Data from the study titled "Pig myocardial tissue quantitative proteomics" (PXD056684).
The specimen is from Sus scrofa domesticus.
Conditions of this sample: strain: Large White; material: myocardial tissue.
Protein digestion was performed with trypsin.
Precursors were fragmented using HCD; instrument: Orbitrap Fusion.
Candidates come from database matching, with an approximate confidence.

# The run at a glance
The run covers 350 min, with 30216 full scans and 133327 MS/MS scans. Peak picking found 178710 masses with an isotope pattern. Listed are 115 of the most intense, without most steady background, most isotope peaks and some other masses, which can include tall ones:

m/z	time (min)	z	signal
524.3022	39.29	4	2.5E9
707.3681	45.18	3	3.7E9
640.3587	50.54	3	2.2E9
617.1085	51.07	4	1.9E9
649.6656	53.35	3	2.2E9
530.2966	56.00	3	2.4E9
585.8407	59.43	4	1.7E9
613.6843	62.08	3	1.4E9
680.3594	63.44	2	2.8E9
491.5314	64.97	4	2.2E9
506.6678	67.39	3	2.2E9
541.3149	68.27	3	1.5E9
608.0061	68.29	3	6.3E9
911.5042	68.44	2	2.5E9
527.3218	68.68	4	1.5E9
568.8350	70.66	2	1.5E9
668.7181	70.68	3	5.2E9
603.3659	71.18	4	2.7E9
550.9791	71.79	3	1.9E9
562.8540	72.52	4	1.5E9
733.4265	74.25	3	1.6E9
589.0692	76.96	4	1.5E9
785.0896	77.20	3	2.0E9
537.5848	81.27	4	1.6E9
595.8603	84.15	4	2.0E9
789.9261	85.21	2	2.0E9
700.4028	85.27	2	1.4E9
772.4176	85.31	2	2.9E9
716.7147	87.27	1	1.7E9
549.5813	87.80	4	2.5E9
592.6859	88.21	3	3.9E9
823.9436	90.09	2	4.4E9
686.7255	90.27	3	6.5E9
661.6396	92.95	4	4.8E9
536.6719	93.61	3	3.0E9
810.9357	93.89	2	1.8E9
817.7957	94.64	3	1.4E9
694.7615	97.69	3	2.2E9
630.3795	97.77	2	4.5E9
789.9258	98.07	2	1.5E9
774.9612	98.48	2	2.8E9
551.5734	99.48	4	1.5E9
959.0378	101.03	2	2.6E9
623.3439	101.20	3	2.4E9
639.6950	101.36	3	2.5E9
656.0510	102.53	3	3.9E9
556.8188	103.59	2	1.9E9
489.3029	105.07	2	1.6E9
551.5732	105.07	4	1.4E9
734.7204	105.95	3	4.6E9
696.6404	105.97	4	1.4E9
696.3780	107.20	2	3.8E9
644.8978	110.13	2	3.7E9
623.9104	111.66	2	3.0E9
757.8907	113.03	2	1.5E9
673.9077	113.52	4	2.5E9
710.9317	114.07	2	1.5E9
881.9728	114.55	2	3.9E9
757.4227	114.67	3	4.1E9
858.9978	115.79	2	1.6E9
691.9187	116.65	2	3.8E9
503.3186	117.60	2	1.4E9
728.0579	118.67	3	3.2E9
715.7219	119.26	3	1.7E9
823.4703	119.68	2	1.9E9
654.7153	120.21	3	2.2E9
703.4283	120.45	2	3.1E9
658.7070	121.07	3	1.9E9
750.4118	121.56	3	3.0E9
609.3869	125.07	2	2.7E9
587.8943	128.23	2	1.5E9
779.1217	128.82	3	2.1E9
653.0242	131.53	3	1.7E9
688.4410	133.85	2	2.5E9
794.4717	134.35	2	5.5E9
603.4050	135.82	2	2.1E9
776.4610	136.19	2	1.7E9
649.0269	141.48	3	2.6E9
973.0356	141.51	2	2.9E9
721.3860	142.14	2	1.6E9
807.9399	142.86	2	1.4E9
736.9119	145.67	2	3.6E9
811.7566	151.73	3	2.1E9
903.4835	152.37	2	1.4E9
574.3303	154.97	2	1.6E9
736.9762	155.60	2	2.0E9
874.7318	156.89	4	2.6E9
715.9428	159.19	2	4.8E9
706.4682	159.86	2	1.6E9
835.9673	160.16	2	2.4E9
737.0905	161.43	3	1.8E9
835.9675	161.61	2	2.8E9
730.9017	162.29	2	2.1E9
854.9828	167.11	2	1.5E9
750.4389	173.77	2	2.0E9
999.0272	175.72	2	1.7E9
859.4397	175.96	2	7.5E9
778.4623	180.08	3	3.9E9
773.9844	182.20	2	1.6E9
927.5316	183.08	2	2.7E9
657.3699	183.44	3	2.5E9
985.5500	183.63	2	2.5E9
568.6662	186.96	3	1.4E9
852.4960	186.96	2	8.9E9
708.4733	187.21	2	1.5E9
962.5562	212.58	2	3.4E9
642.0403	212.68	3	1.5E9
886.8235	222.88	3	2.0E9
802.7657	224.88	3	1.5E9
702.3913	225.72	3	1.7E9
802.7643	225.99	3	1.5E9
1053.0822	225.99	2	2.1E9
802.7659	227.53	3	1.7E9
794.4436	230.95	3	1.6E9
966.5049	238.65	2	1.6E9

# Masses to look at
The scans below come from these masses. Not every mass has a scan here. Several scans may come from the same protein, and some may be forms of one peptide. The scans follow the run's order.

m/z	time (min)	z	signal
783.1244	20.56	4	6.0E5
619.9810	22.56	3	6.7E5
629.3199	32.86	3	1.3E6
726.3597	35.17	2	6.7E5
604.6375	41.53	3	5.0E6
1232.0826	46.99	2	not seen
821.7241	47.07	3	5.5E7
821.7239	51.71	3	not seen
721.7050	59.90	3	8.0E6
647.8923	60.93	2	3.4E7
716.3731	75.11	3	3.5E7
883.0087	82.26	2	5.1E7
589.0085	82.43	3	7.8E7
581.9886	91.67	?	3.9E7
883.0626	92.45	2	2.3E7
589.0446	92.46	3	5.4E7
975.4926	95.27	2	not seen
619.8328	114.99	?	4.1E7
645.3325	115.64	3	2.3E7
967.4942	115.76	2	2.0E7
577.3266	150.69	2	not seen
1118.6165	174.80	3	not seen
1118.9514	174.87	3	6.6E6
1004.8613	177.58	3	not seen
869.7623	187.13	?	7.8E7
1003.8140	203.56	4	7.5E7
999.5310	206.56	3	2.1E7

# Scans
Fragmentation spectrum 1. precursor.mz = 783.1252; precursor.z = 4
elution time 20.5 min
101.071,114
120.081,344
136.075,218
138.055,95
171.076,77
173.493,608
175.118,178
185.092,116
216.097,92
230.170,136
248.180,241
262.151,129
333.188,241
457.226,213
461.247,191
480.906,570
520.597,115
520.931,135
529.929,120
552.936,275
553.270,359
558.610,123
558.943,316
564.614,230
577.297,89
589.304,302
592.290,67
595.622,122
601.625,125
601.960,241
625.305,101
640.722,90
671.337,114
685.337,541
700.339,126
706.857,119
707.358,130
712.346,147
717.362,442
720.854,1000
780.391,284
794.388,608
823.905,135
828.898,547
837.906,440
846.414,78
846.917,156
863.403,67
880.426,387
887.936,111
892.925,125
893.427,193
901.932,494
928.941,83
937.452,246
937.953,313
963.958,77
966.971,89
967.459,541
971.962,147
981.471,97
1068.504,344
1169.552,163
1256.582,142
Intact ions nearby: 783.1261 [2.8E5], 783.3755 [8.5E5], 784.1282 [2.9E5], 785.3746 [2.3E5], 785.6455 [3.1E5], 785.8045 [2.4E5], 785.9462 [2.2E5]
Interpretation: (tmt)-SSAAH(cam)RQESEAFSQASTTSYQQQASR (prob. 0.65)
From: Myomesin-1 (MYOM1, A0A5G2RCH7), if the peptide is right
Marked peaks: [(101.07, "immonium Q"), (120.08, "immonium F"), (136.08, "immonium Y"), (175.12, "y1"), (216.10, "int(SQ)"), (230.17, "whole tag"), (262.15, "y2"), (333.19, "y3"), (457.23, "b10^3"), (461.25, "y4"), (480.91, "b11^3"), (529.93, "b12^3"), (558.94, "b13^3"), (577.30, "b8^2"), (589.30, "y5"), (601.63, "b14^3"), (601.96, "b14^3 isotope"), (625.31, "b15^3"), (685.34, "b10^2"), (700.34, "y6-NH3"), (712.35, "b11-NH3^2"), (717.36, "y6"), (720.85, "b11^2"), (794.39, "b12^2"), (828.90, "b13-H2O^2"), (837.91, "b13^2"), (863.40, "y7-NH3"), (880.43, "y7"), (892.93, "b14-H2O^2"), (893.43, "b14-NH3^2"), (901.93, "b14^2"), (928.94, "b15-NH3^2"), (937.45, "b15^2"), (937.95, "b15^2 isotope"), (967.46, "y8"), (971.96, "b16-H2O^2"), (1068.50, "y9"), (1169.55, "y10"), (1256.58, "y11")]

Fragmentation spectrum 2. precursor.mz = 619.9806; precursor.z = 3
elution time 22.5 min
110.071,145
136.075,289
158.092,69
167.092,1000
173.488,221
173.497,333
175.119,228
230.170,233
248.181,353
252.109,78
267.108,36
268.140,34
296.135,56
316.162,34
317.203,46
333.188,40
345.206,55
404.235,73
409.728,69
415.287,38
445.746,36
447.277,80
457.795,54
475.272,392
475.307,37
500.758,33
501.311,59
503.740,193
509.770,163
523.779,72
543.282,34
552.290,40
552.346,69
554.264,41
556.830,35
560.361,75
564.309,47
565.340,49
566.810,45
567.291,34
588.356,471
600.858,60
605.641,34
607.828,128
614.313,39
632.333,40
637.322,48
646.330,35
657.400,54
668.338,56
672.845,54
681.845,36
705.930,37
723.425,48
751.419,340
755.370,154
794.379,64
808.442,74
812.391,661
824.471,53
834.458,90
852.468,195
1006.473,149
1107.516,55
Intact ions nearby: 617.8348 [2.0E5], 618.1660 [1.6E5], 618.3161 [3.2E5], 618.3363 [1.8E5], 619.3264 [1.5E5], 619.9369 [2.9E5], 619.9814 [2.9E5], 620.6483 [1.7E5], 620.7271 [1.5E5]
Interpretation: (tmt)-SSAIYTH(cam)GSTAYSAR (prob. 0.90)
From: Myomesin-1 (MYOM1, A0A5G2RCH7)
Marked peaks: [(110.07, "immonium H"), (136.08, "immonium Y"), (158.09, "y1-NH3"), (175.12, "y1"), (230.17, "whole tag"), (252.11, "int(H(cam)G)"), (268.14, "int(TH(cam)-CO)"), (296.14, "int(TH(cam))"), (316.16, "y3-NH3"), (317.20, "b1"), (333.19, "y3"), (404.24, "b2"), (447.28, "a3"), (475.27, "b3"), (503.74, "y9^2"), (523.78, "b7^2"), (543.28, "b8-H2O^2"), (552.29, "b8^2"), (554.26, "y10^2"), (560.36, "a4"), (567.29, "y5"), (588.36, "b4"), (614.31, "p-NH3^3"), (637.32, "b10-H2O^2"), (646.33, "b10^2"), (668.34, "y6"), (672.85, "b11-H2O^2"), (681.85, "b11^2"), (723.43, "a5"), (751.42, "b5"), (755.37, "y7"), (794.38, "y8-H2O"), (812.39, "y8"), (824.47, "a6"), (834.46, "b6-H2O"), (852.47, "b6"), (1006.47, "y9"), (1107.52, "y10")]

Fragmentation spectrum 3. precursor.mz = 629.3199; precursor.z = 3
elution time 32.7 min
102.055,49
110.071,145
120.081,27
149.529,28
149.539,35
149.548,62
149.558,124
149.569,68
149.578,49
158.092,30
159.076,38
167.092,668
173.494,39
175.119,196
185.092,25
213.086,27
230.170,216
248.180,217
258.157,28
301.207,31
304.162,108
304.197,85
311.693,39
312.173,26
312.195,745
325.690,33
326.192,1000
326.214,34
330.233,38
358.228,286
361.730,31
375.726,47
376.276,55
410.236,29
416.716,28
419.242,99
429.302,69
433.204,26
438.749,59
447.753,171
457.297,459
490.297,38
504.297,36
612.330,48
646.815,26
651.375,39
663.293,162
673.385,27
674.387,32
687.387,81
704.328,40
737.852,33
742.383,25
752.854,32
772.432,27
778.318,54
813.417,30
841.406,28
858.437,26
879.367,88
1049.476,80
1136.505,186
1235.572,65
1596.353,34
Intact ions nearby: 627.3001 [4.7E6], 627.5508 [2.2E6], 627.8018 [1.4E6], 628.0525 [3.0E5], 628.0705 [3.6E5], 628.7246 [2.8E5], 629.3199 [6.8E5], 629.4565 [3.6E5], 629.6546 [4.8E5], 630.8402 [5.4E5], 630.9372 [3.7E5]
Interpretation: (tmt)-QVH(cam)VSGITDTEEER (prob. 0.90)
From: Myomesin-1 (MYOM1, A0A5G2RCH7)
Marked peaks: [(102.06, "immonium E"), (110.07, "immonium H"), (158.09, "y1-NH3"), (175.12, "y1"), (230.17, "whole tag"), (304.16, "y2"), (326.19, "b3^2"), (330.23, "a1"), (358.23, "b1"), (375.73, "b4^2"), (410.24, "b5-H2O^2"), (419.24, "b5^2"), (429.30, "a2"), (433.20, "y3"), (438.75, "b6-H2O^2"), (447.75, "b6^2"), (457.30, "b2"), (504.30, "b7^2"), (612.33, "b9^2"), (651.38, "b3"), (663.29, "y5"), (778.32, "y6"), (879.37, "y7"), (1049.48, "y9"), (1136.51, "y10"), (1235.57, "y11")]

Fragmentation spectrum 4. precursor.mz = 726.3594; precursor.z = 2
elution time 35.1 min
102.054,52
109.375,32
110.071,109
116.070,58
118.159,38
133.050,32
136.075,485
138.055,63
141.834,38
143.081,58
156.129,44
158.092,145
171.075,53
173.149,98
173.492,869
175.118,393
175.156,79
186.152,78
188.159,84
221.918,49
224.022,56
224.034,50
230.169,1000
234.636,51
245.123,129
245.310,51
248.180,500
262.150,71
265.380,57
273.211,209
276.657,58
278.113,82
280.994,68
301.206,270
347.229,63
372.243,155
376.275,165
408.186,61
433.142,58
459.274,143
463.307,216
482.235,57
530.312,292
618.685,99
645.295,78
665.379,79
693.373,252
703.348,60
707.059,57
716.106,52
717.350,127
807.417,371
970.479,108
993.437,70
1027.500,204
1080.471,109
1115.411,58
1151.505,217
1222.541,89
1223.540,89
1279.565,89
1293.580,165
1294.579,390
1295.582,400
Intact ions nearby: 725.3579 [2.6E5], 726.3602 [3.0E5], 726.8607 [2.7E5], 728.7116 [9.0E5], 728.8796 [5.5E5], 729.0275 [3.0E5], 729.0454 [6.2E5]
Interpretation: (tmt)-AASAYNYGYSR (prob. 0.99)
From: Myomesin-1 (MYOM1, A0A5G2RCH7)
Marked peaks: [(136.08, "immonium Y"), (158.09, "y1-NH3"), (175.12, "y1"), (230.17, "whole tag"), (245.12, "y2-NH3"), (262.15, "y2"), (273.21, "a1"), (301.21, "b1"), (372.24, "b2"), (408.19, "y3-NH3"), (459.27, "b3"), (482.24, "y4"), (530.31, "b4"), (645.30, "y5"), (665.38, "a5"), (693.37, "b5"), (717.35, "p-H2O^2"), (807.42, "b6"), (970.48, "b7"), (993.44, "y8"), (1027.50, "b8"), (1080.47, "y9"), (1151.51, "y10")]

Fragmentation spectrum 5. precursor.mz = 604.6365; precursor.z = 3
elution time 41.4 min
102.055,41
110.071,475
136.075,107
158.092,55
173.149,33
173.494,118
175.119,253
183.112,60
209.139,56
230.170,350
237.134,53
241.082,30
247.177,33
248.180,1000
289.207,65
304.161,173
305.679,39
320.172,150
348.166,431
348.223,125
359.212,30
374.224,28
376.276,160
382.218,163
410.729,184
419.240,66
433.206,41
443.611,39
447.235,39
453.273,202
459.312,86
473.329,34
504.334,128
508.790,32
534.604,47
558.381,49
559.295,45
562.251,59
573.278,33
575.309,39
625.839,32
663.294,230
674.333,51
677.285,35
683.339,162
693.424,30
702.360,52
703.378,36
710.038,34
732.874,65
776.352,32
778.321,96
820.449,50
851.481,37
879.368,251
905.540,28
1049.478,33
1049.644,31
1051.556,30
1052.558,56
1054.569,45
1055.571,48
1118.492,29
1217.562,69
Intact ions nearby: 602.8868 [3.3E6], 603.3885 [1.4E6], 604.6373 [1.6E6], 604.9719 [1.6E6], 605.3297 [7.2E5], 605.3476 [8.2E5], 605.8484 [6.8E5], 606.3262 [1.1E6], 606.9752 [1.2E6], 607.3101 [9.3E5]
Compared with scan 3, this peptide measures about 74.05 Da lighter. Shared peaks include scan 3's y1, y2, y3, y5, y6, y7 and y9. Moved by the same mass, divided by the ion's charge: scan 3's b5^2 to 382.22, b6^2 to 410.73, b9^2 to 575.31.
Interpretation: (tmt)-Q(-nh3)VHVSGITDTEEER (prob. 0.70)
From: Myomesin-1 (MYOM1, A0A5G2RCH7), if the peptide is right
Marked peaks: [(102.06, "immonium E"), (110.07, "immonium H"), (158.09, "y1-NH3"), (175.12, "y1"), (230.17, "whole tag"), (304.16, "y2"), (382.22, "b5^2"), (410.73, "b6^2"), (433.21, "y3"), (508.79, "b8-H2O^2"), (562.25, "y4"), (575.31, "b9^2"), (663.29, "y5"), (778.32, "y6"), (820.45, "b6"), (879.37, "y7"), (1049.48, "y9"), (1118.49, "y10-H2O"), (1217.56, "y11-H2O")]

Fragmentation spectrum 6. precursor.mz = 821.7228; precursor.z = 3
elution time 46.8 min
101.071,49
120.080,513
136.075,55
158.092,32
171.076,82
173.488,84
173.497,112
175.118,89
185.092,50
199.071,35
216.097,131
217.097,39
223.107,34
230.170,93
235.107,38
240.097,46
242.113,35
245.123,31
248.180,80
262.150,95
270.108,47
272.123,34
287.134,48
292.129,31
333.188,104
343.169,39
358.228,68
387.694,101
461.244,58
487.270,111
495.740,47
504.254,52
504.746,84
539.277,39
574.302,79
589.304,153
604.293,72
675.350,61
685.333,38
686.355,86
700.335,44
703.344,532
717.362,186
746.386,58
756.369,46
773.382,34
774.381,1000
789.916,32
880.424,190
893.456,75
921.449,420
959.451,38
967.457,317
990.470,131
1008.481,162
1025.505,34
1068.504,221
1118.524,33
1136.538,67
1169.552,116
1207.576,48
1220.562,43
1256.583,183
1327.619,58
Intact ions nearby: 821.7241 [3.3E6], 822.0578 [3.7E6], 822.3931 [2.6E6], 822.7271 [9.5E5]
Interpretation: (tmt)-QESEAFSQASTTSYQQQASR (prob. 0.99)
From: Myomesin-1 (MYOM1, A0A5G2RCH7)
Marked peaks: [(101.07, "immonium Q"), (120.08, "immonium F"), (136.08, "immonium Y"), (158.09, "y1-NH3"), (175.12, "y1"), (216.10, "int(SQ)"), (217.10, "int(FS-H2O)"), (230.17, "whole tag"), (235.11, "int(FS)"), (245.12, "y2-NH3"), (262.15, "y2"), (287.13, "int(SQA)"), (292.13, "int(YQ)"), (333.19, "y3"), (358.23, "b1"), (461.24, "y4"), (487.27, "b2"), (574.30, "b3"), (589.30, "y5"), (675.35, "a4"), (685.33, "b4-H2O"), (700.34, "y6-NH3"), (703.34, "b4"), (717.36, "y6"), (746.39, "a5"), (756.37, "b5-H2O"), (774.38, "b5"), (880.42, "y7"), (893.46, "a6"), (921.45, "b6"), (967.46, "y8"), (990.47, "b7-H2O"), (1008.48, "b7"), (1068.50, "y9"), (1118.52, "b8-H2O"), (1136.54, "b8"), (1169.55, "y10"), (1207.58, "b9"), (1256.58, "y11"), (1327.62, "y12")]

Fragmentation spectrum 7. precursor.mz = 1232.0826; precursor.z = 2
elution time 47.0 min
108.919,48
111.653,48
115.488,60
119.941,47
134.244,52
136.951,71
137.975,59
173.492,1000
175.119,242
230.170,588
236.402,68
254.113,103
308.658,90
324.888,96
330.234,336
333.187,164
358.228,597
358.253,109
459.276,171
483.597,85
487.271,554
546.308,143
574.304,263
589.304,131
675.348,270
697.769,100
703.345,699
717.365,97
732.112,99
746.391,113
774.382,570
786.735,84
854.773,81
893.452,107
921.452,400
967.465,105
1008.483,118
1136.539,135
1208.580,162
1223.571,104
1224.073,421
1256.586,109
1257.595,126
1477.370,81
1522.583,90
Same neutral mass as scan 6, in a different charge state and at about the same time. The peaks in common include that scan's b7, b8, y1, y3, y5, y6, y8 and y11.
Interpretation: (tmt)-QESEAFSQASTTSYQQQASR (prob. 0.99)
From: Myomesin-1 (MYOM1, A0A5G2RCH7)
Marked peaks: [(175.12, "y1"), (230.17, "whole tag"), (330.23, "a1"), (333.19, "y3"), (358.23, "b1"), (459.28, "a2"), (487.27, "b2"), (546.31, "a3"), (574.30, "b3"), (589.30, "y5"), (675.35, "a4"), (703.35, "b4"), (717.37, "y6"), (746.39, "a5"), (774.38, "b5"), (893.45, "a6"), (921.45, "b6"), (967.47, "y8"), (1008.48, "b7"), (1136.54, "b8"), (1223.57, "p-NH3^2"), (1256.59, "y11"), (1257.60, "y11 isotope")]

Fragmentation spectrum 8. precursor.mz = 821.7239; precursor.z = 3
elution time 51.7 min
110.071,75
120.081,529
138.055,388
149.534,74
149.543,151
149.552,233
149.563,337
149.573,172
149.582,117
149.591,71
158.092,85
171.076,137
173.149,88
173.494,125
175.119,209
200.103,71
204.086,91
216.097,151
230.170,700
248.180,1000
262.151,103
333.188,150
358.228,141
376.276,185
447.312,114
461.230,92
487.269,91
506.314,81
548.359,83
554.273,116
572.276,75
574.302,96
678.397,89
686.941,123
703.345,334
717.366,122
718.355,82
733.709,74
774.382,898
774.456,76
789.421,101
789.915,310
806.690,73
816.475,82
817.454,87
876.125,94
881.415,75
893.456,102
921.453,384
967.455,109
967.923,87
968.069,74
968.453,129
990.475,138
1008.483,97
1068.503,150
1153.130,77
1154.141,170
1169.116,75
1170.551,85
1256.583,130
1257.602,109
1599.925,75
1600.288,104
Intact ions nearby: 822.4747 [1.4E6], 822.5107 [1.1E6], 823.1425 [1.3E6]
Same neutral mass as scan 7, in a different charge state, but 5 min later. Recurring here: that scan's b5, b6, b7, y1, y3, y6, y8 and y11.
Interpretation: (tmt)-QESEAFSQASTTSYQQQASR (prob. 0.99)
From: Myomesin-1 (MYOM1, A0A5G2RCH7)
Marked peaks: [(120.08, "immonium F"), (158.09, "y1-NH3"), (175.12, "y1"), (230.17, "whole tag"), (262.15, "y2"), (333.19, "y3"), (358.23, "b1"), (487.27, "b2"), (572.28, "y5-NH3"), (574.30, "b3"), (703.35, "b4"), (717.37, "y6"), (774.38, "b5"), (893.46, "a6"), (921.45, "b6"), (967.46, "y8"), (968.45, "y8 isotope"), (990.48, "b7-H2O"), (1008.48, "b7"), (1068.50, "y9"), (1256.58, "y11")]

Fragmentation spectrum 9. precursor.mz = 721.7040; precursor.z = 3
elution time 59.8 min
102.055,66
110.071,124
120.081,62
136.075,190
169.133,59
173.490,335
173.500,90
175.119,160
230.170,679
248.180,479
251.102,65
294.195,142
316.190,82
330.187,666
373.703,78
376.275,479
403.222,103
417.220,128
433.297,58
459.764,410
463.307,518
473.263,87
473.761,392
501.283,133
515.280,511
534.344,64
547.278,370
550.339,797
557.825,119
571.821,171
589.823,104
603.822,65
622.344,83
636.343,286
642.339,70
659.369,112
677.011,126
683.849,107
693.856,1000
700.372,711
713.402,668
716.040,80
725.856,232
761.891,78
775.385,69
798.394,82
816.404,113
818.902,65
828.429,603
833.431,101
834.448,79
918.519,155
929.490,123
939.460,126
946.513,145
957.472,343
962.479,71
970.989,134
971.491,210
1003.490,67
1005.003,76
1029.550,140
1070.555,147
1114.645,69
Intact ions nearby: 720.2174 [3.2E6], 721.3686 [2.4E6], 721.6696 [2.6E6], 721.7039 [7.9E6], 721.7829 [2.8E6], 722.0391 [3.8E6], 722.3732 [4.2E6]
Interpretation: (tmt)-GRTDSSLM(ox)LEDYSSK(tmt) (prob. 0.99)
From: Myomesin-1 (MYOM1, A0A5G2RCH7)
Marked peaks: [(102.06, "immonium E"), (136.08, "immonium Y"), (230.17, "whole tag"), (251.10, "int(YS)"), (330.19, "b4^2"), (373.70, "b5^2"), (376.28, "y1"), (417.22, "b6^2"), (463.31, "y2"), (473.76, "b7^2"), (547.28, "b8^2"), (550.34, "y3"), (603.82, "b9^2"), (642.34, "b4-NH3"), (659.37, "b4"), (700.37, "p-CH4SO^3"), (713.40, "y4"), (725.86, "b11^2"), (816.40, "b6-NH3"), (828.43, "y5"), (833.43, "b6"), (918.52, "a7"), (929.49, "b7-NH3"), (939.46, "y6-H2O"), (946.51, "b7"), (957.47, "y6"), (1029.55, "b8-CH4SO"), (1070.56, "y7")]

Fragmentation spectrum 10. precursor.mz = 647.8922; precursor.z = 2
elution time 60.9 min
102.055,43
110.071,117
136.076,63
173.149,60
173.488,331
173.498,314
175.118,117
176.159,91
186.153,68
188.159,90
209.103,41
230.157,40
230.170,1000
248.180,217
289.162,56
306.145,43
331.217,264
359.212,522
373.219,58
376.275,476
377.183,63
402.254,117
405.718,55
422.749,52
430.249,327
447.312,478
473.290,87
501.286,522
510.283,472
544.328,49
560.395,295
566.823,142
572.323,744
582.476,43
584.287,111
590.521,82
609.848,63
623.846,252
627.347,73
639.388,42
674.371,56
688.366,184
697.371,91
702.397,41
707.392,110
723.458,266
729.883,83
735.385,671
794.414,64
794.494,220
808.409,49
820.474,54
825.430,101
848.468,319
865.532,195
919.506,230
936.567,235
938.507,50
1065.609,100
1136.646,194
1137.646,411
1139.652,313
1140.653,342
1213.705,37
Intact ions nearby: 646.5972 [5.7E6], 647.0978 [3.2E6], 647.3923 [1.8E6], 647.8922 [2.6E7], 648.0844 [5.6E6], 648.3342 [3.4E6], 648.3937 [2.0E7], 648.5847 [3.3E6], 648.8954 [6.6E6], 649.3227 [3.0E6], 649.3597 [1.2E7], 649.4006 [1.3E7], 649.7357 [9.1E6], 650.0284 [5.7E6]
Interpretation: (tmt)-EAAAYIAK(tmt) (prob. 0.99)
From: Myomesin-1 (MYOM1, A0A5G2RCH7)
Marked peaks: [(102.06, "immonium E"), (136.08, "immonium Y"), (230.17, "whole tag"), (306.15, "int(AAY)"), (331.22, "a1"), (359.21, "b1"), (376.28, "y1"), (377.18, "int(AAAY)"), (402.25, "a2"), (430.25, "b2"), (447.31, "y2"), (473.29, "a3"), (501.29, "b3"), (544.33, "a4"), (560.40, "y3"), (572.32, "b4"), (707.39, "a5"), (723.46, "y4"), (735.39, "b5"), (794.49, "y5"), (820.47, "a6"), (848.47, "b6"), (865.53, "y6"), (919.51, "b7"), (936.57, "y7")]

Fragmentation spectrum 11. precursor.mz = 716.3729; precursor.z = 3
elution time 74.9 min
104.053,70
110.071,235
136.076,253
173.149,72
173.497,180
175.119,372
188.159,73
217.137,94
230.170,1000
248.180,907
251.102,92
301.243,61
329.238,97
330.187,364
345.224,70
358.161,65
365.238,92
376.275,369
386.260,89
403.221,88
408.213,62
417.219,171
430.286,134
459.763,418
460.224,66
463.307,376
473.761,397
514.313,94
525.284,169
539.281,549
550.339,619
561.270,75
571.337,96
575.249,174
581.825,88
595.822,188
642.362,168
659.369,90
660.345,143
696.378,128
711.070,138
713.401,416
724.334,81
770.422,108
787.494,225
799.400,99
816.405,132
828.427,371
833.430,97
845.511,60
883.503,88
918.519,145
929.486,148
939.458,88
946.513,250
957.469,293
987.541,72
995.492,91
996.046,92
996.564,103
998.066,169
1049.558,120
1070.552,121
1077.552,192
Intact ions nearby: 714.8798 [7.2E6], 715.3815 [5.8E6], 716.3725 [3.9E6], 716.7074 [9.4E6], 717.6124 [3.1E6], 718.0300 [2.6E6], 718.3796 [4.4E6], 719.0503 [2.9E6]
Compared with scan 9, the neutral mass is about 15.99 Da lighter. Shared peaks include that scan's b7^2, y1, y2, y3, y4, y5, y6 and y7. Shifted by that mass, divided by the ion's charge: that scan's b8^2 to 539.28, b9^2 to 595.82.
Interpretation: (tmt)-GRTDSSLMLEDYSSK(tmt) (prob. 0.99)
From: Myomesin-1 (MYOM1, A0A5G2RCH7)
Marked peaks: [(104.05, "immonium M"), (136.08, "immonium Y"), (230.17, "whole tag"), (251.10, "int(YS)"), (330.19, "b4^2"), (358.16, "int(LED)"), (376.28, "y1"), (408.21, "b6-H2O^2"), (417.22, "b6^2"), (463.31, "y2"), (473.76, "b7^2"), (539.28, "b8^2"), (550.34, "y3"), (595.82, "b9^2"), (659.37, "b4"), (660.35, "b10^2"), (696.38, "y4-NH3"), (713.40, "y4"), (816.41, "b6-NH3"), (828.43, "y5"), (833.43, "b6"), (918.52, "a7"), (929.49, "b7-NH3"), (939.46, "y6-H2O"), (946.51, "b7"), (957.47, "y6"), (1049.56, "a8"), (1070.55, "y7"), (1077.55, "b8")]

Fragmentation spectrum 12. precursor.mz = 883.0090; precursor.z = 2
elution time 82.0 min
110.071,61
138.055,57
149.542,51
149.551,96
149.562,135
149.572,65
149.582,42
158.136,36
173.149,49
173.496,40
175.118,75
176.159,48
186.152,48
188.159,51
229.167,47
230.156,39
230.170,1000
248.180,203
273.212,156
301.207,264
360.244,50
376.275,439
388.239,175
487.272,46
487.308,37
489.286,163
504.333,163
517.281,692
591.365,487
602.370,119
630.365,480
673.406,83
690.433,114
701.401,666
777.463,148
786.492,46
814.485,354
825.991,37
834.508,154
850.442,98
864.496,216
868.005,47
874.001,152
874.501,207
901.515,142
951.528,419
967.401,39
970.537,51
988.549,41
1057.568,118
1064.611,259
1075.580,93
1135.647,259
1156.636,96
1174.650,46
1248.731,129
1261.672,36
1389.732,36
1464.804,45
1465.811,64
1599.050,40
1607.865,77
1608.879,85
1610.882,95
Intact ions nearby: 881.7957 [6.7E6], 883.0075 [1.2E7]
Interpretation: (tmt)-ASELALSSSVSQK(tmt) (prob. 0.99)
From: Myomesin-1 (MYOM1, A0A5G2RCH7)
Marked peaks: [(230.17, "whole tag"), (273.21, "a1"), (301.21, "b1"), (360.24, "a2"), (376.28, "y1"), (388.24, "b2"), (487.31, "y2-NH3"), (489.29, "a3"), (504.33, "y2"), (517.28, "b3"), (591.37, "y3"), (602.37, "a4"), (630.37, "b4"), (673.41, "y4-NH3"), (690.43, "y4"), (701.40, "b5"), (777.46, "y5"), (786.49, "a6"), (814.49, "b6"), (864.50, "y6"), (874.00, "p-H2O^2"), (874.50, "p-NH3^2"), (901.52, "b7"), (951.53, "y7"), (970.54, "b8-H2O"), (988.55, "b8"), (1057.57, "b9-H2O"), (1064.61, "y8"), (1075.58, "b9"), (1135.65, "y9"), (1156.64, "b10-H2O"), (1174.65, "b10"), (1248.73, "y10"), (1261.67, "b11"), (1389.73, "b12"), (1464.80, "y12"), (1465.81, "y12 isotope")]

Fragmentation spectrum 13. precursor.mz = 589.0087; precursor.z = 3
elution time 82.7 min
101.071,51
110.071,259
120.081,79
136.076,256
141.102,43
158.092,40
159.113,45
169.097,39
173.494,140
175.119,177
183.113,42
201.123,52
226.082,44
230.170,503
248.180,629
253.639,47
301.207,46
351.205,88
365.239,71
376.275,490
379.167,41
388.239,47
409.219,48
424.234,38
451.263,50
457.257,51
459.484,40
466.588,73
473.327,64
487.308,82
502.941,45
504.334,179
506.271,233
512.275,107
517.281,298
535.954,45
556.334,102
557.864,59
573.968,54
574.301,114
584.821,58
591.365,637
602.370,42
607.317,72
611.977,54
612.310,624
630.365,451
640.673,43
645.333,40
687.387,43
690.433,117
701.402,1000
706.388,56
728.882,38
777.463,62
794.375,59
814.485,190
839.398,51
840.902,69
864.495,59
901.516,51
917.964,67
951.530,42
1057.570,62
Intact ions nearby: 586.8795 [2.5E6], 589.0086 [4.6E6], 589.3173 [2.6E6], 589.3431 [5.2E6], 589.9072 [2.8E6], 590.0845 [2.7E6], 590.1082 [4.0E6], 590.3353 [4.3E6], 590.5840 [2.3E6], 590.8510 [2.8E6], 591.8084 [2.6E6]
The same neutral mass as scan 12, in a different charge state. Recurring here: scan 12's b7, y1, y2, y3, y4, y5, y6 and y7.
Interpretation: (tmt)-ASELALSSSVSQK(tmt) (prob. 0.99)
From: Myomesin-1 (MYOM1, A0A5G2RCH7)
Marked peaks: [(101.07, "immonium Q"), (183.11, "int(LS-H2O)"), (201.12, "int(LS)"), (230.17, "whole tag"), (301.21, "b1"), (376.28, "y1"), (388.24, "b2"), (424.23, "y6-NH3^2"), (487.31, "y2-NH3"), (504.33, "y2"), (517.28, "b3"), (591.37, "y3"), (602.37, "a4"), (630.37, "b4"), (690.43, "y4"), (701.40, "b5"), (777.46, "y5"), (814.49, "b6"), (864.50, "y6"), (901.52, "b7"), (951.53, "y7"), (1057.57, "b9-H2O")]

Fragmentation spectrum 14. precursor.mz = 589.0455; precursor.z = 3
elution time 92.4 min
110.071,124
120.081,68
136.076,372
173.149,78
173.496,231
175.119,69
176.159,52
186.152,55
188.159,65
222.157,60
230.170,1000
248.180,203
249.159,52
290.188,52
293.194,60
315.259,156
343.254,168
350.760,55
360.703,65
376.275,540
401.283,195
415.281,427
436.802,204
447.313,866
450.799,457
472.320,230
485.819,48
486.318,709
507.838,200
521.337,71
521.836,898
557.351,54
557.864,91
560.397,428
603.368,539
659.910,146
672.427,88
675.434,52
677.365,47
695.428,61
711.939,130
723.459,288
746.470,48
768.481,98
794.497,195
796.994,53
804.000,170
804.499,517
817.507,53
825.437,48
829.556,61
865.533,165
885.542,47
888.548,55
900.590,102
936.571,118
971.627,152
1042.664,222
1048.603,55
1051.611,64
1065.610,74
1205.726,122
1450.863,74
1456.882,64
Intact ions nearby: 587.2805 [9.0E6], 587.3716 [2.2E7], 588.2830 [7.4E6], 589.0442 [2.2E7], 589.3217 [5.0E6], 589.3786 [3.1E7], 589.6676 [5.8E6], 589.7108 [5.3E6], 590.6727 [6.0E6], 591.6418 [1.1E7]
Against scan 10, the neutral mass is about 470.34 Da heavier. Recurring here: that scan's y1, y2, y3, y4, y5, y6 and y7. Shifted by that mass: that scan's b1 to 829.56 (b3 here), b2 to 900.59 (b4 here), b3 to 971.63 (b5 here), b4 to 1042.66 (b6 here), b5 to 1205.73 (b7 here).
Interpretation: (tmt)-IK(tmt)EAAAYIAK(tmt) (prob. 0.99)
From: Myomesin-1 (MYOM1, A0A5G2RCH7)
Marked peaks: [(136.08, "immonium Y"), (230.17, "whole tag"), (315.26, "a1"), (343.25, "b1"), (350.76, "b2^2"), (376.28, "y1"), (415.28, "b3^2"), (447.31, "y2"), (450.80, "b4^2"), (486.32, "b5^2"), (521.84, "b6^2"), (560.40, "y3"), (603.37, "b7^2"), (659.91, "b8^2"), (695.43, "b9^2"), (711.94, "y9^2"), (723.46, "y4"), (794.50, "y5"), (829.56, "b3"), (865.53, "y6"), (900.59, "b4"), (936.57, "y7"), (971.63, "b5"), (1042.66, "b6"), (1065.61, "y8"), (1205.73, "b7")]

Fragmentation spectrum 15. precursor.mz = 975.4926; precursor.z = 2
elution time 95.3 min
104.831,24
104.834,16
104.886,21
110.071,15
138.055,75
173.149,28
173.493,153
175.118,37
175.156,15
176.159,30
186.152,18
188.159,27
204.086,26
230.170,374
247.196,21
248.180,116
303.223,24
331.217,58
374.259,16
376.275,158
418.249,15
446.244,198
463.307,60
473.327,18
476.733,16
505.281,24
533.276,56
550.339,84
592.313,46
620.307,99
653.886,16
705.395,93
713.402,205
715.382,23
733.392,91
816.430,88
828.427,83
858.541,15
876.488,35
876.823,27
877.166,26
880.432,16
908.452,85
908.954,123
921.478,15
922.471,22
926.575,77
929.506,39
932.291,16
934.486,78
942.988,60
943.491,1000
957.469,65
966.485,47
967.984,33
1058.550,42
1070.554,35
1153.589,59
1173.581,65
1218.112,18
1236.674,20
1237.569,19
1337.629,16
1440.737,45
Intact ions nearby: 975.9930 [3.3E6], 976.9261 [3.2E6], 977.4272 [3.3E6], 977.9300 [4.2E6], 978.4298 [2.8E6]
Against scan 9, the neutral mass is about 213.12 Da lighter. Shared peaks include scan 9's y1, y2, y3, y4, y5, y6 and y7. Moved by the same mass: that scan's b4 to 446.24 (b2 here), b6 to 620.31 (b4 here), b7 to 733.39 (b5 here).
Interpretation: (tmt)-TDSSLM(ox)LEDYSSK(tmt) (prob. 0.99)
From: Myomesin-1 (MYOM1, A0A5G2RCH7)
Marked peaks: [(230.17, "whole tag"), (303.22, "a1"), (331.22, "b1"), (376.28, "y1"), (418.25, "a2"), (446.24, "b2"), (463.31, "y2"), (505.28, "a3"), (533.28, "b3"), (550.34, "y3"), (592.31, "a4"), (620.31, "b4"), (705.40, "a5"), (713.40, "y4"), (715.38, "b5-H2O"), (733.39, "b5"), (816.43, "b6-CH4SO"), (828.43, "y5"), (880.43, "b6"), (929.51, "b7-CH4SO"), (943.49, "p-CH4SO^2"), (957.47, "y6"), (966.49, "p-H2O^2"), (1058.55, "b8-CH4SO"), (1070.55, "y7"), (1153.59, "y8-CH4SO"), (1173.58, "b9-CH4SO"), (1237.57, "b9"), (1440.74, "y11-CH4SO")]

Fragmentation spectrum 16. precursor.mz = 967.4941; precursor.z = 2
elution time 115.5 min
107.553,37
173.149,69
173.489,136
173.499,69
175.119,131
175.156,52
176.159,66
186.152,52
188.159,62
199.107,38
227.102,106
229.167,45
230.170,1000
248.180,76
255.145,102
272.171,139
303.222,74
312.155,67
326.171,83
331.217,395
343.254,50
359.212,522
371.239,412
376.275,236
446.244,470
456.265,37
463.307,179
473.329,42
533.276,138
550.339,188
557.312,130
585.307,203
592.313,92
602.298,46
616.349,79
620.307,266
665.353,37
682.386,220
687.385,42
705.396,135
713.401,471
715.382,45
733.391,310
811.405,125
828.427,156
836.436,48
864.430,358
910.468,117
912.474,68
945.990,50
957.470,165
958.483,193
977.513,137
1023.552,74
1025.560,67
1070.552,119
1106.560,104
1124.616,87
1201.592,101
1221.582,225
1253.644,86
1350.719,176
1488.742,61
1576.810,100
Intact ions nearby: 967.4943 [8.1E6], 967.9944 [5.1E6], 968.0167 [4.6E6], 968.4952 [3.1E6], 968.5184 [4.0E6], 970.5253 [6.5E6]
Against scan 15, the neutral mass is about 16.00 Da lighter. The peaks in common include that scan's b5, y1, y2, y3, y4, y5, y6 and y7. Moved by the same mass: that scan's b6 to 864.43, b9 to 1221.58.
Interpretation: (tmt)-TDSSLMLEDYSSK(tmt) (prob. 0.99)
From: Myomesin-1 (MYOM1, A0A5G2RCH7)
Marked peaks: [(230.17, "whole tag"), (303.22, "a1"), (331.22, "b1"), (376.28, "y1"), (446.24, "b2"), (463.31, "y2"), (533.28, "b3"), (550.34, "y3"), (592.31, "a4"), (602.30, "b4-H2O"), (620.31, "b4"), (705.40, "a5"), (713.40, "y4"), (715.38, "b5-H2O"), (733.39, "b5"), (811.41, "y5-NH3"), (828.43, "y5"), (836.44, "a6"), (864.43, "b6"), (957.47, "y6"), (958.48, "p-H2O^2"), (977.51, "b7"), (1070.55, "y7"), (1106.56, "b8"), (1201.59, "y8"), (1221.58, "b9"), (1488.74, "y11")]
Likely co-fragmented peptide: (tmt)-EPEPEVITEPVDVPR, charge 2, m/z 968.01; its peaks: y1 175.12, y2 272.17, y3 371.24, b2 456.27, b3 585.31, y6 682.39, b6 910.47, y8 912.47, b7 1023.55, y9 1025.56, b9 1253.64, y12 1350.72, y14 1576.81

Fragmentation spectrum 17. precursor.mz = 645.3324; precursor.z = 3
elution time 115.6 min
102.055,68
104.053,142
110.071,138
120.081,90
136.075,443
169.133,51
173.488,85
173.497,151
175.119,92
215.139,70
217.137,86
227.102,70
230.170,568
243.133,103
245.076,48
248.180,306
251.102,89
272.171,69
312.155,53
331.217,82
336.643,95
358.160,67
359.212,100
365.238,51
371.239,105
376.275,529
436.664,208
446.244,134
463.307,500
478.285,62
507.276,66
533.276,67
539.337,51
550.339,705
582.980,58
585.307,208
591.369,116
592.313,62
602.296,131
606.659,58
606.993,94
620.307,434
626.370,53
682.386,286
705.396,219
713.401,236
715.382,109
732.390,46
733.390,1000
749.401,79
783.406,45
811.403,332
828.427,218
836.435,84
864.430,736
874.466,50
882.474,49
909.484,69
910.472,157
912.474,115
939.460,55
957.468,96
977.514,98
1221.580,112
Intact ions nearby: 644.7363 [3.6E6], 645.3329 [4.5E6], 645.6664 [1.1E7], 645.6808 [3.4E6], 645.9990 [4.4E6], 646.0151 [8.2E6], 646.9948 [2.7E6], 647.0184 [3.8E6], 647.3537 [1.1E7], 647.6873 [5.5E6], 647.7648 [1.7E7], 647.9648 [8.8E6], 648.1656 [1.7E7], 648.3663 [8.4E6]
The same neutral mass as scan 16, in a different charge state and at about the same time. Recurring here: that scan's b7, b9, y1, y2, y3, y4, y5 and y6.
Interpretation: (tmt)-TDSSLMLEDYSSK(tmt) (prob. 0.99)
From: Myomesin-1 (MYOM1, A0A5G2RCH7)
Marked peaks: [(102.06, "immonium E"), (104.05, "immonium M"), (136.08, "immonium Y"), (215.14, "int(LE-CO)"), (230.17, "whole tag"), (243.13, "int(LE)"), (245.08, "int(ED)"), (251.10, "int(YS)"), (331.22, "b1"), (358.16, "int(LED)"), (376.28, "y1"), (446.24, "b2"), (463.31, "y2"), (533.28, "b3"), (550.34, "y3"), (592.31, "a4"), (602.30, "b4-H2O"), (620.31, "b4"), (705.40, "a5"), (713.40, "y4"), (715.38, "b5-H2O"), (733.39, "b5"), (811.40, "y5-NH3"), (828.43, "y5"), (836.44, "a6"), (864.43, "b6"), (939.46, "y6-H2O"), (957.47, "y6"), (977.51, "b7"), (1221.58, "b9")]

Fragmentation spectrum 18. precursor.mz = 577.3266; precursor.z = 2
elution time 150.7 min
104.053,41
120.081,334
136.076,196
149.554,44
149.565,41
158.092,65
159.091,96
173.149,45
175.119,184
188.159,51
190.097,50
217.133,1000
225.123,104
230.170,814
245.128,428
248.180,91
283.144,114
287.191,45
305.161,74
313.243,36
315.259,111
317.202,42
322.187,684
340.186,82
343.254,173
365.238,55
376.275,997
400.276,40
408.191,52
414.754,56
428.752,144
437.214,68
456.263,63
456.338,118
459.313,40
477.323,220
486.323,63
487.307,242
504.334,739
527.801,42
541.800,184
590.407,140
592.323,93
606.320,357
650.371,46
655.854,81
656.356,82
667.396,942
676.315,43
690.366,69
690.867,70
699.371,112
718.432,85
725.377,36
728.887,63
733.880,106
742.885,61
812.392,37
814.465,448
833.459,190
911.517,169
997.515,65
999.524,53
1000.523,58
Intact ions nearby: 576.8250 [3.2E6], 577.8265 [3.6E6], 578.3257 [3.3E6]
Interpretation: (ac)-SLPFYQK(tmt) (prob. 0.99)
From: Myomesin-1 (MYOM1, A0A5G2RCH7)
Marked peaks: [(120.08, "immonium F"), (136.08, "immonium Y"), (225.12, "b2-H2O"), (230.17, "whole tag"), (340.19, "b3"), (376.28, "y1"), (408.19, "int(PFY)"), (456.26, "y5^2"), (486.32, "y2-H2O"), (487.31, "y2-NH3"), (504.33, "y2"), (650.37, "y3-NH3"), (667.40, "y3"), (814.47, "y4"), (911.52, "y5")]

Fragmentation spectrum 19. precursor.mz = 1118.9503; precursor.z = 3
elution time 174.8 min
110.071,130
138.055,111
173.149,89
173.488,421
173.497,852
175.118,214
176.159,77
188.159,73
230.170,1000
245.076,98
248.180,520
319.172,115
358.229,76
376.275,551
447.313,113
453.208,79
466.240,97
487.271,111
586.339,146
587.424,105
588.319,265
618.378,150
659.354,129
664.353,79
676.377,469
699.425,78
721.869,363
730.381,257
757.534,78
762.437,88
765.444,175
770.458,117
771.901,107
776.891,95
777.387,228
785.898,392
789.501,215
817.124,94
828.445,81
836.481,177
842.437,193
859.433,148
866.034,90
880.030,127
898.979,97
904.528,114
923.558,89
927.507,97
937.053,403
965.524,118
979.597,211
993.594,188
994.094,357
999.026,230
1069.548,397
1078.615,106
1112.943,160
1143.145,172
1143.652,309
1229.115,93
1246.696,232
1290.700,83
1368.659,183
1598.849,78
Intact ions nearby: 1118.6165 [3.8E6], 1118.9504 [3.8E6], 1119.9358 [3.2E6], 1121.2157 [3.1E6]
Interpretation: (tmt)-K(tmt)GLLSGEEK(tmt)ENLPSDYMVPIFSGR with an M+1 precursor (prob. 0.90)
From: Myomesin-1 (MYOM1, A0A5G2RCH7)
Marked peaks: [(175.12, "y1"), (230.17, "whole tag"), (319.17, "y3"), (466.24, "y4"), (587.42, "b1"), (659.35, "y6-NH3"), (676.38, "y6"), (757.53, "b3"), (880.03, "b10^2"), (937.05, "b11^2"), (993.59, "b12^2"), (994.09, "b12^2 isotope"), (1069.55, "y9"), (1112.94, "p-NH3^3"), (1143.15, "b15^2"), (1143.65, "b15^2 isotope"), (1368.66, "y12")]

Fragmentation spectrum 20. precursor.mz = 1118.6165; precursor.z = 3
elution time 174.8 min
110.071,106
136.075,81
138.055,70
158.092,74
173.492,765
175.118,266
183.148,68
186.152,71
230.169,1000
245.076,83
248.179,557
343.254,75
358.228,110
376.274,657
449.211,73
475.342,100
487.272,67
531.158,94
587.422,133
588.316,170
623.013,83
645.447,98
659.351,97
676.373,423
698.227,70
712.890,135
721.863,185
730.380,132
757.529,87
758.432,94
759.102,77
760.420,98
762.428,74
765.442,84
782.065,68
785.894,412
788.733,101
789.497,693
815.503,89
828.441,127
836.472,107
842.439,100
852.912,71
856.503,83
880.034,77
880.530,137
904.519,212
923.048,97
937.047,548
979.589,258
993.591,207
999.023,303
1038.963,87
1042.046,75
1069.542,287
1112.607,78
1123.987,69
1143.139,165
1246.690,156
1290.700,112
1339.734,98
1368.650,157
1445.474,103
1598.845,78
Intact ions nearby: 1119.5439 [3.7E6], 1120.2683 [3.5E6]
Interpretation: (tmt)-K(tmt)GLLSGEEK(tmt)ENLPSDYMVPIFSGR (prob. 0.90)
From: Myomesin-1 (MYOM1, A0A5G2RCH7)
Marked peaks: [(136.08, "immonium Y"), (158.09, "y1-NH3"), (175.12, "y1"), (230.17, "whole tag"), (449.21, "y4-NH3"), (587.42, "b1"), (659.35, "y6-NH3"), (676.37, "y6"), (757.53, "b3"), (815.50, "b9^2"), (880.03, "b10^2"), (880.53, "b10^2 isotope"), (937.05, "b11^2"), (993.59, "b12^2"), (1069.54, "y9"), (1112.61, "p-H2O^3"), (1143.14, "b15^2"), (1339.73, "b18^2"), (1368.65, "y12")]

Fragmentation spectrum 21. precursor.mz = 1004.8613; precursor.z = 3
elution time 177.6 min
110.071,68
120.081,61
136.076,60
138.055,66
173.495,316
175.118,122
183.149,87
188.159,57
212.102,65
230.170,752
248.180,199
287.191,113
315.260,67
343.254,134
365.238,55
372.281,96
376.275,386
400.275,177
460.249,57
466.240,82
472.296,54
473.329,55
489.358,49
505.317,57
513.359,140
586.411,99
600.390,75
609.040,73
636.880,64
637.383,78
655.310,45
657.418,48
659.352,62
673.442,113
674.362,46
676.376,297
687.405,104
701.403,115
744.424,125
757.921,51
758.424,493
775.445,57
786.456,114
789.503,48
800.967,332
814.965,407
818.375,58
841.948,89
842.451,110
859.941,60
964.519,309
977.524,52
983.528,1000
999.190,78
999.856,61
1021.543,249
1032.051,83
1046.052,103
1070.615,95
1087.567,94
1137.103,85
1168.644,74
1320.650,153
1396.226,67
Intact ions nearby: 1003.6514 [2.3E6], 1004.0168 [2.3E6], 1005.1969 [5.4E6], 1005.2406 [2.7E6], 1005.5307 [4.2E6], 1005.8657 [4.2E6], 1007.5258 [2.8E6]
Interpretation: (tmt)-GLLSGEEK(tmt)ENLPSDYM(ox)VPIFSGR (prob. 0.99)
From: Myomesin-1 (MYOM1, A0A5G2RCH7)
Marked peaks: [(120.08, "immonium F"), (136.08, "immonium Y"), (175.12, "y1"), (230.17, "whole tag"), (287.19, "b1"), (372.28, "a2"), (400.28, "b2"), (466.24, "y4"), (513.36, "b3"), (600.39, "b4"), (636.88, "b8^2"), (637.38, "b8^2 isotope"), (657.42, "b5"), (659.35, "y6-NH3"), (676.38, "y6"), (701.40, "b9^2"), (758.42, "b10^2"), (775.45, "y7"), (786.46, "b6"), (814.97, "b11^2"), (964.52, "b14^2"), (983.53, "p-CH4SO^3"), (999.19, "p-NH3^3"), (1021.54, "y9-CH4SO"), (1046.05, "b15^2"), (1320.65, "y12-CH4SO")]

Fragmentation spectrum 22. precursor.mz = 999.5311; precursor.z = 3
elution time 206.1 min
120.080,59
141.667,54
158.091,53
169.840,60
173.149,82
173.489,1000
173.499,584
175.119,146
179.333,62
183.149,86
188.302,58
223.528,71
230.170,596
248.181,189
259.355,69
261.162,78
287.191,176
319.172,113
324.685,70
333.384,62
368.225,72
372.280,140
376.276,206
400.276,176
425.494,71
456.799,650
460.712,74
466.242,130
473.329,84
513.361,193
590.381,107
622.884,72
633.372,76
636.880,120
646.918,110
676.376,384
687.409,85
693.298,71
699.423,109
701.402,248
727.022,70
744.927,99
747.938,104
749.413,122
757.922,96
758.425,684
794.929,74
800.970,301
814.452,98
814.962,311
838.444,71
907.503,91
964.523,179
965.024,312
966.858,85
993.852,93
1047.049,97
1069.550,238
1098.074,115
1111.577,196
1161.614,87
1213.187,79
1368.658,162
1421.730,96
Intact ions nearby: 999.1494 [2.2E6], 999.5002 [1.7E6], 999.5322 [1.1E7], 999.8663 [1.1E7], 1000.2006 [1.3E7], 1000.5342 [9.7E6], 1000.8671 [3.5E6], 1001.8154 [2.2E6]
Relative to scan 21, this peptide measures about 15.99 Da lighter. The peaks in common include scan 21's b8^2, b9^2, b10^2, b11^2, b14^2, y1, y4 and y6.
Interpretation: (tmt)-GLLSGEEK(tmt)ENLPSDYMVPIFSGR (prob. 0.99)
From: Myomesin-1 (MYOM1, A0A5G2RCH7)
Marked peaks: [(120.08, "immonium F"), (158.09, "y1-NH3"), (175.12, "y1"), (230.17, "whole tag"), (287.19, "b1"), (319.17, "y3"), (372.28, "a2"), (400.28, "b2"), (466.24, "y4"), (513.36, "b3"), (636.88, "b8^2"), (676.38, "y6"), (701.40, "b9^2"), (749.41, "b10-H2O^2"), (758.43, "b10^2"), (814.96, "b11^2"), (964.52, "b14^2"), (965.02, "b14^2 isotope"), (993.85, "p-NH3^3"), (1069.55, "y9"), (1111.58, "b16^2"), (1368.66, "y12")]

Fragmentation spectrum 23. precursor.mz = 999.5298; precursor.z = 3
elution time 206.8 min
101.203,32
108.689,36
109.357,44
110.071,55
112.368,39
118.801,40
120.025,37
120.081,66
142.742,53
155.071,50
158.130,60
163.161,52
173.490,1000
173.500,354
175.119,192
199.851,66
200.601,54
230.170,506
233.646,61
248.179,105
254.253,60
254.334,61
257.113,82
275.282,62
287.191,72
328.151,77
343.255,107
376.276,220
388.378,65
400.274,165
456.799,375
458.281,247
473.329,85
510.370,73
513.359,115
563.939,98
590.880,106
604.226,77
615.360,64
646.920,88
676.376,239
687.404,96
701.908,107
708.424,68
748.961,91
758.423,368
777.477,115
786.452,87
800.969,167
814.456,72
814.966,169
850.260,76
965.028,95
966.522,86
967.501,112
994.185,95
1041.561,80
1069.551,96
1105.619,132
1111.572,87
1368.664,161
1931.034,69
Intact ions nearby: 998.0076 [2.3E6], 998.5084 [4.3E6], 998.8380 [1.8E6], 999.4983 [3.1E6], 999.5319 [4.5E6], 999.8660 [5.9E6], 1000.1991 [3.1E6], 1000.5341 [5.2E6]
The same precursor as scan 22. Shared peaks include that scan's b3, b10^2, b11^2, b16^2, y1, y6, y9 and y12.
Interpretation: (tmt)-GLLSGEEK(tmt)ENLPSDYMVPIFSGR (prob. 0.99)
From: Myomesin-1 (MYOM1, A0A5G2RCH7)
Marked peaks: [(120.08, "immonium F"), (175.12, "y1"), (230.17, "whole tag"), (287.19, "b1"), (400.27, "b2"), (513.36, "b3"), (676.38, "y6"), (758.42, "b10^2"), (786.45, "b6"), (814.97, "b11^2"), (1069.55, "y9"), (1111.57, "b16^2"), (1368.66, "y12")]

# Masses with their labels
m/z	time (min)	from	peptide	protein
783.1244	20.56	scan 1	(tmt)-SSAAH(cam)RQESEAFSQASTTSYQQQASR (uncertain)	MYOM1, if the peptide is right
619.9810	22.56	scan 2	(tmt)-SSAIYTH(cam)GSTAYSAR	MYOM1
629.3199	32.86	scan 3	(tmt)-QVH(cam)VSGITDTEEER	MYOM1
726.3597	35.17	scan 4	(tmt)-AASAYNYGYSR	MYOM1
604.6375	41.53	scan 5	(tmt)-Q(-nh3)VHVSGITDTEEER (uncertain)	MYOM1, if the peptide is right
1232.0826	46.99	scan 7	(tmt)-QESEAFSQASTTSYQQQASR	MYOM1
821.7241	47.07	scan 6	(tmt)-QESEAFSQASTTSYQQQASR	MYOM1
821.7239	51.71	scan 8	(tmt)-QESEAFSQASTTSYQQQASR	MYOM1
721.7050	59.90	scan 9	(tmt)-GRTDSSLM(ox)LEDYSSK(tmt)	MYOM1
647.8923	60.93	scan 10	(tmt)-EAAAYIAK(tmt)	MYOM1
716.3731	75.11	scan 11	(tmt)-GRTDSSLMLEDYSSK(tmt)	MYOM1
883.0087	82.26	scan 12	(tmt)-ASELALSSSVSQK(tmt)	MYOM1
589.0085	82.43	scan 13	(tmt)-ASELALSSSVSQK(tmt)	MYOM1
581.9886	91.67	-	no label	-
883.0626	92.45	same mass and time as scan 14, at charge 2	(tmt)-IK(tmt)EAAAYIAK(tmt)	MYOM1
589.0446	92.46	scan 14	(tmt)-IK(tmt)EAAAYIAK(tmt)	MYOM1
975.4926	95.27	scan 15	(tmt)-TDSSLM(ox)LEDYSSK(tmt)	MYOM1
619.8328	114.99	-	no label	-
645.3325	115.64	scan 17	(tmt)-TDSSLMLEDYSSK(tmt)	MYOM1
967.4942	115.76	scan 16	(tmt)-TDSSLMLEDYSSK(tmt)	MYOM1
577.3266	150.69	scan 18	(ac)-SLPFYQK(tmt)	MYOM1
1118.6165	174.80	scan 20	(tmt)-K(tmt)GLLSGEEK(tmt)ENLPSDYMVPIFSGR	MYOM1
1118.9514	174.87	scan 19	(tmt)-K(tmt)GLLSGEEK(tmt)ENLPSDYMVPIFSGR with an M+1 precursor	MYOM1
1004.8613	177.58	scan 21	(tmt)-GLLSGEEK(tmt)ENLPSDYM(ox)VPIFSGR	MYOM1
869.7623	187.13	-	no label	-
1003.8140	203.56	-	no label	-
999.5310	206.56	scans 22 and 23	(tmt)-GLLSGEEK(tmt)ENLPSDYMVPIFSGR	MYOM1

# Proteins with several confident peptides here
- Scans 2, 3, 4, 6, 7, 8, 9, 10, 11, 12, 13, 14, 15, 16, 17, 18, 19, 20, 21, 22 and 23: 12 peptides of Myomesin-1 (MYOM1, A0A5G2RCH7). These scans cover residues 3-9, 36-50, 57-115 and 125-172 of its 1559 residues. Scans 1 and 5 may belong here too.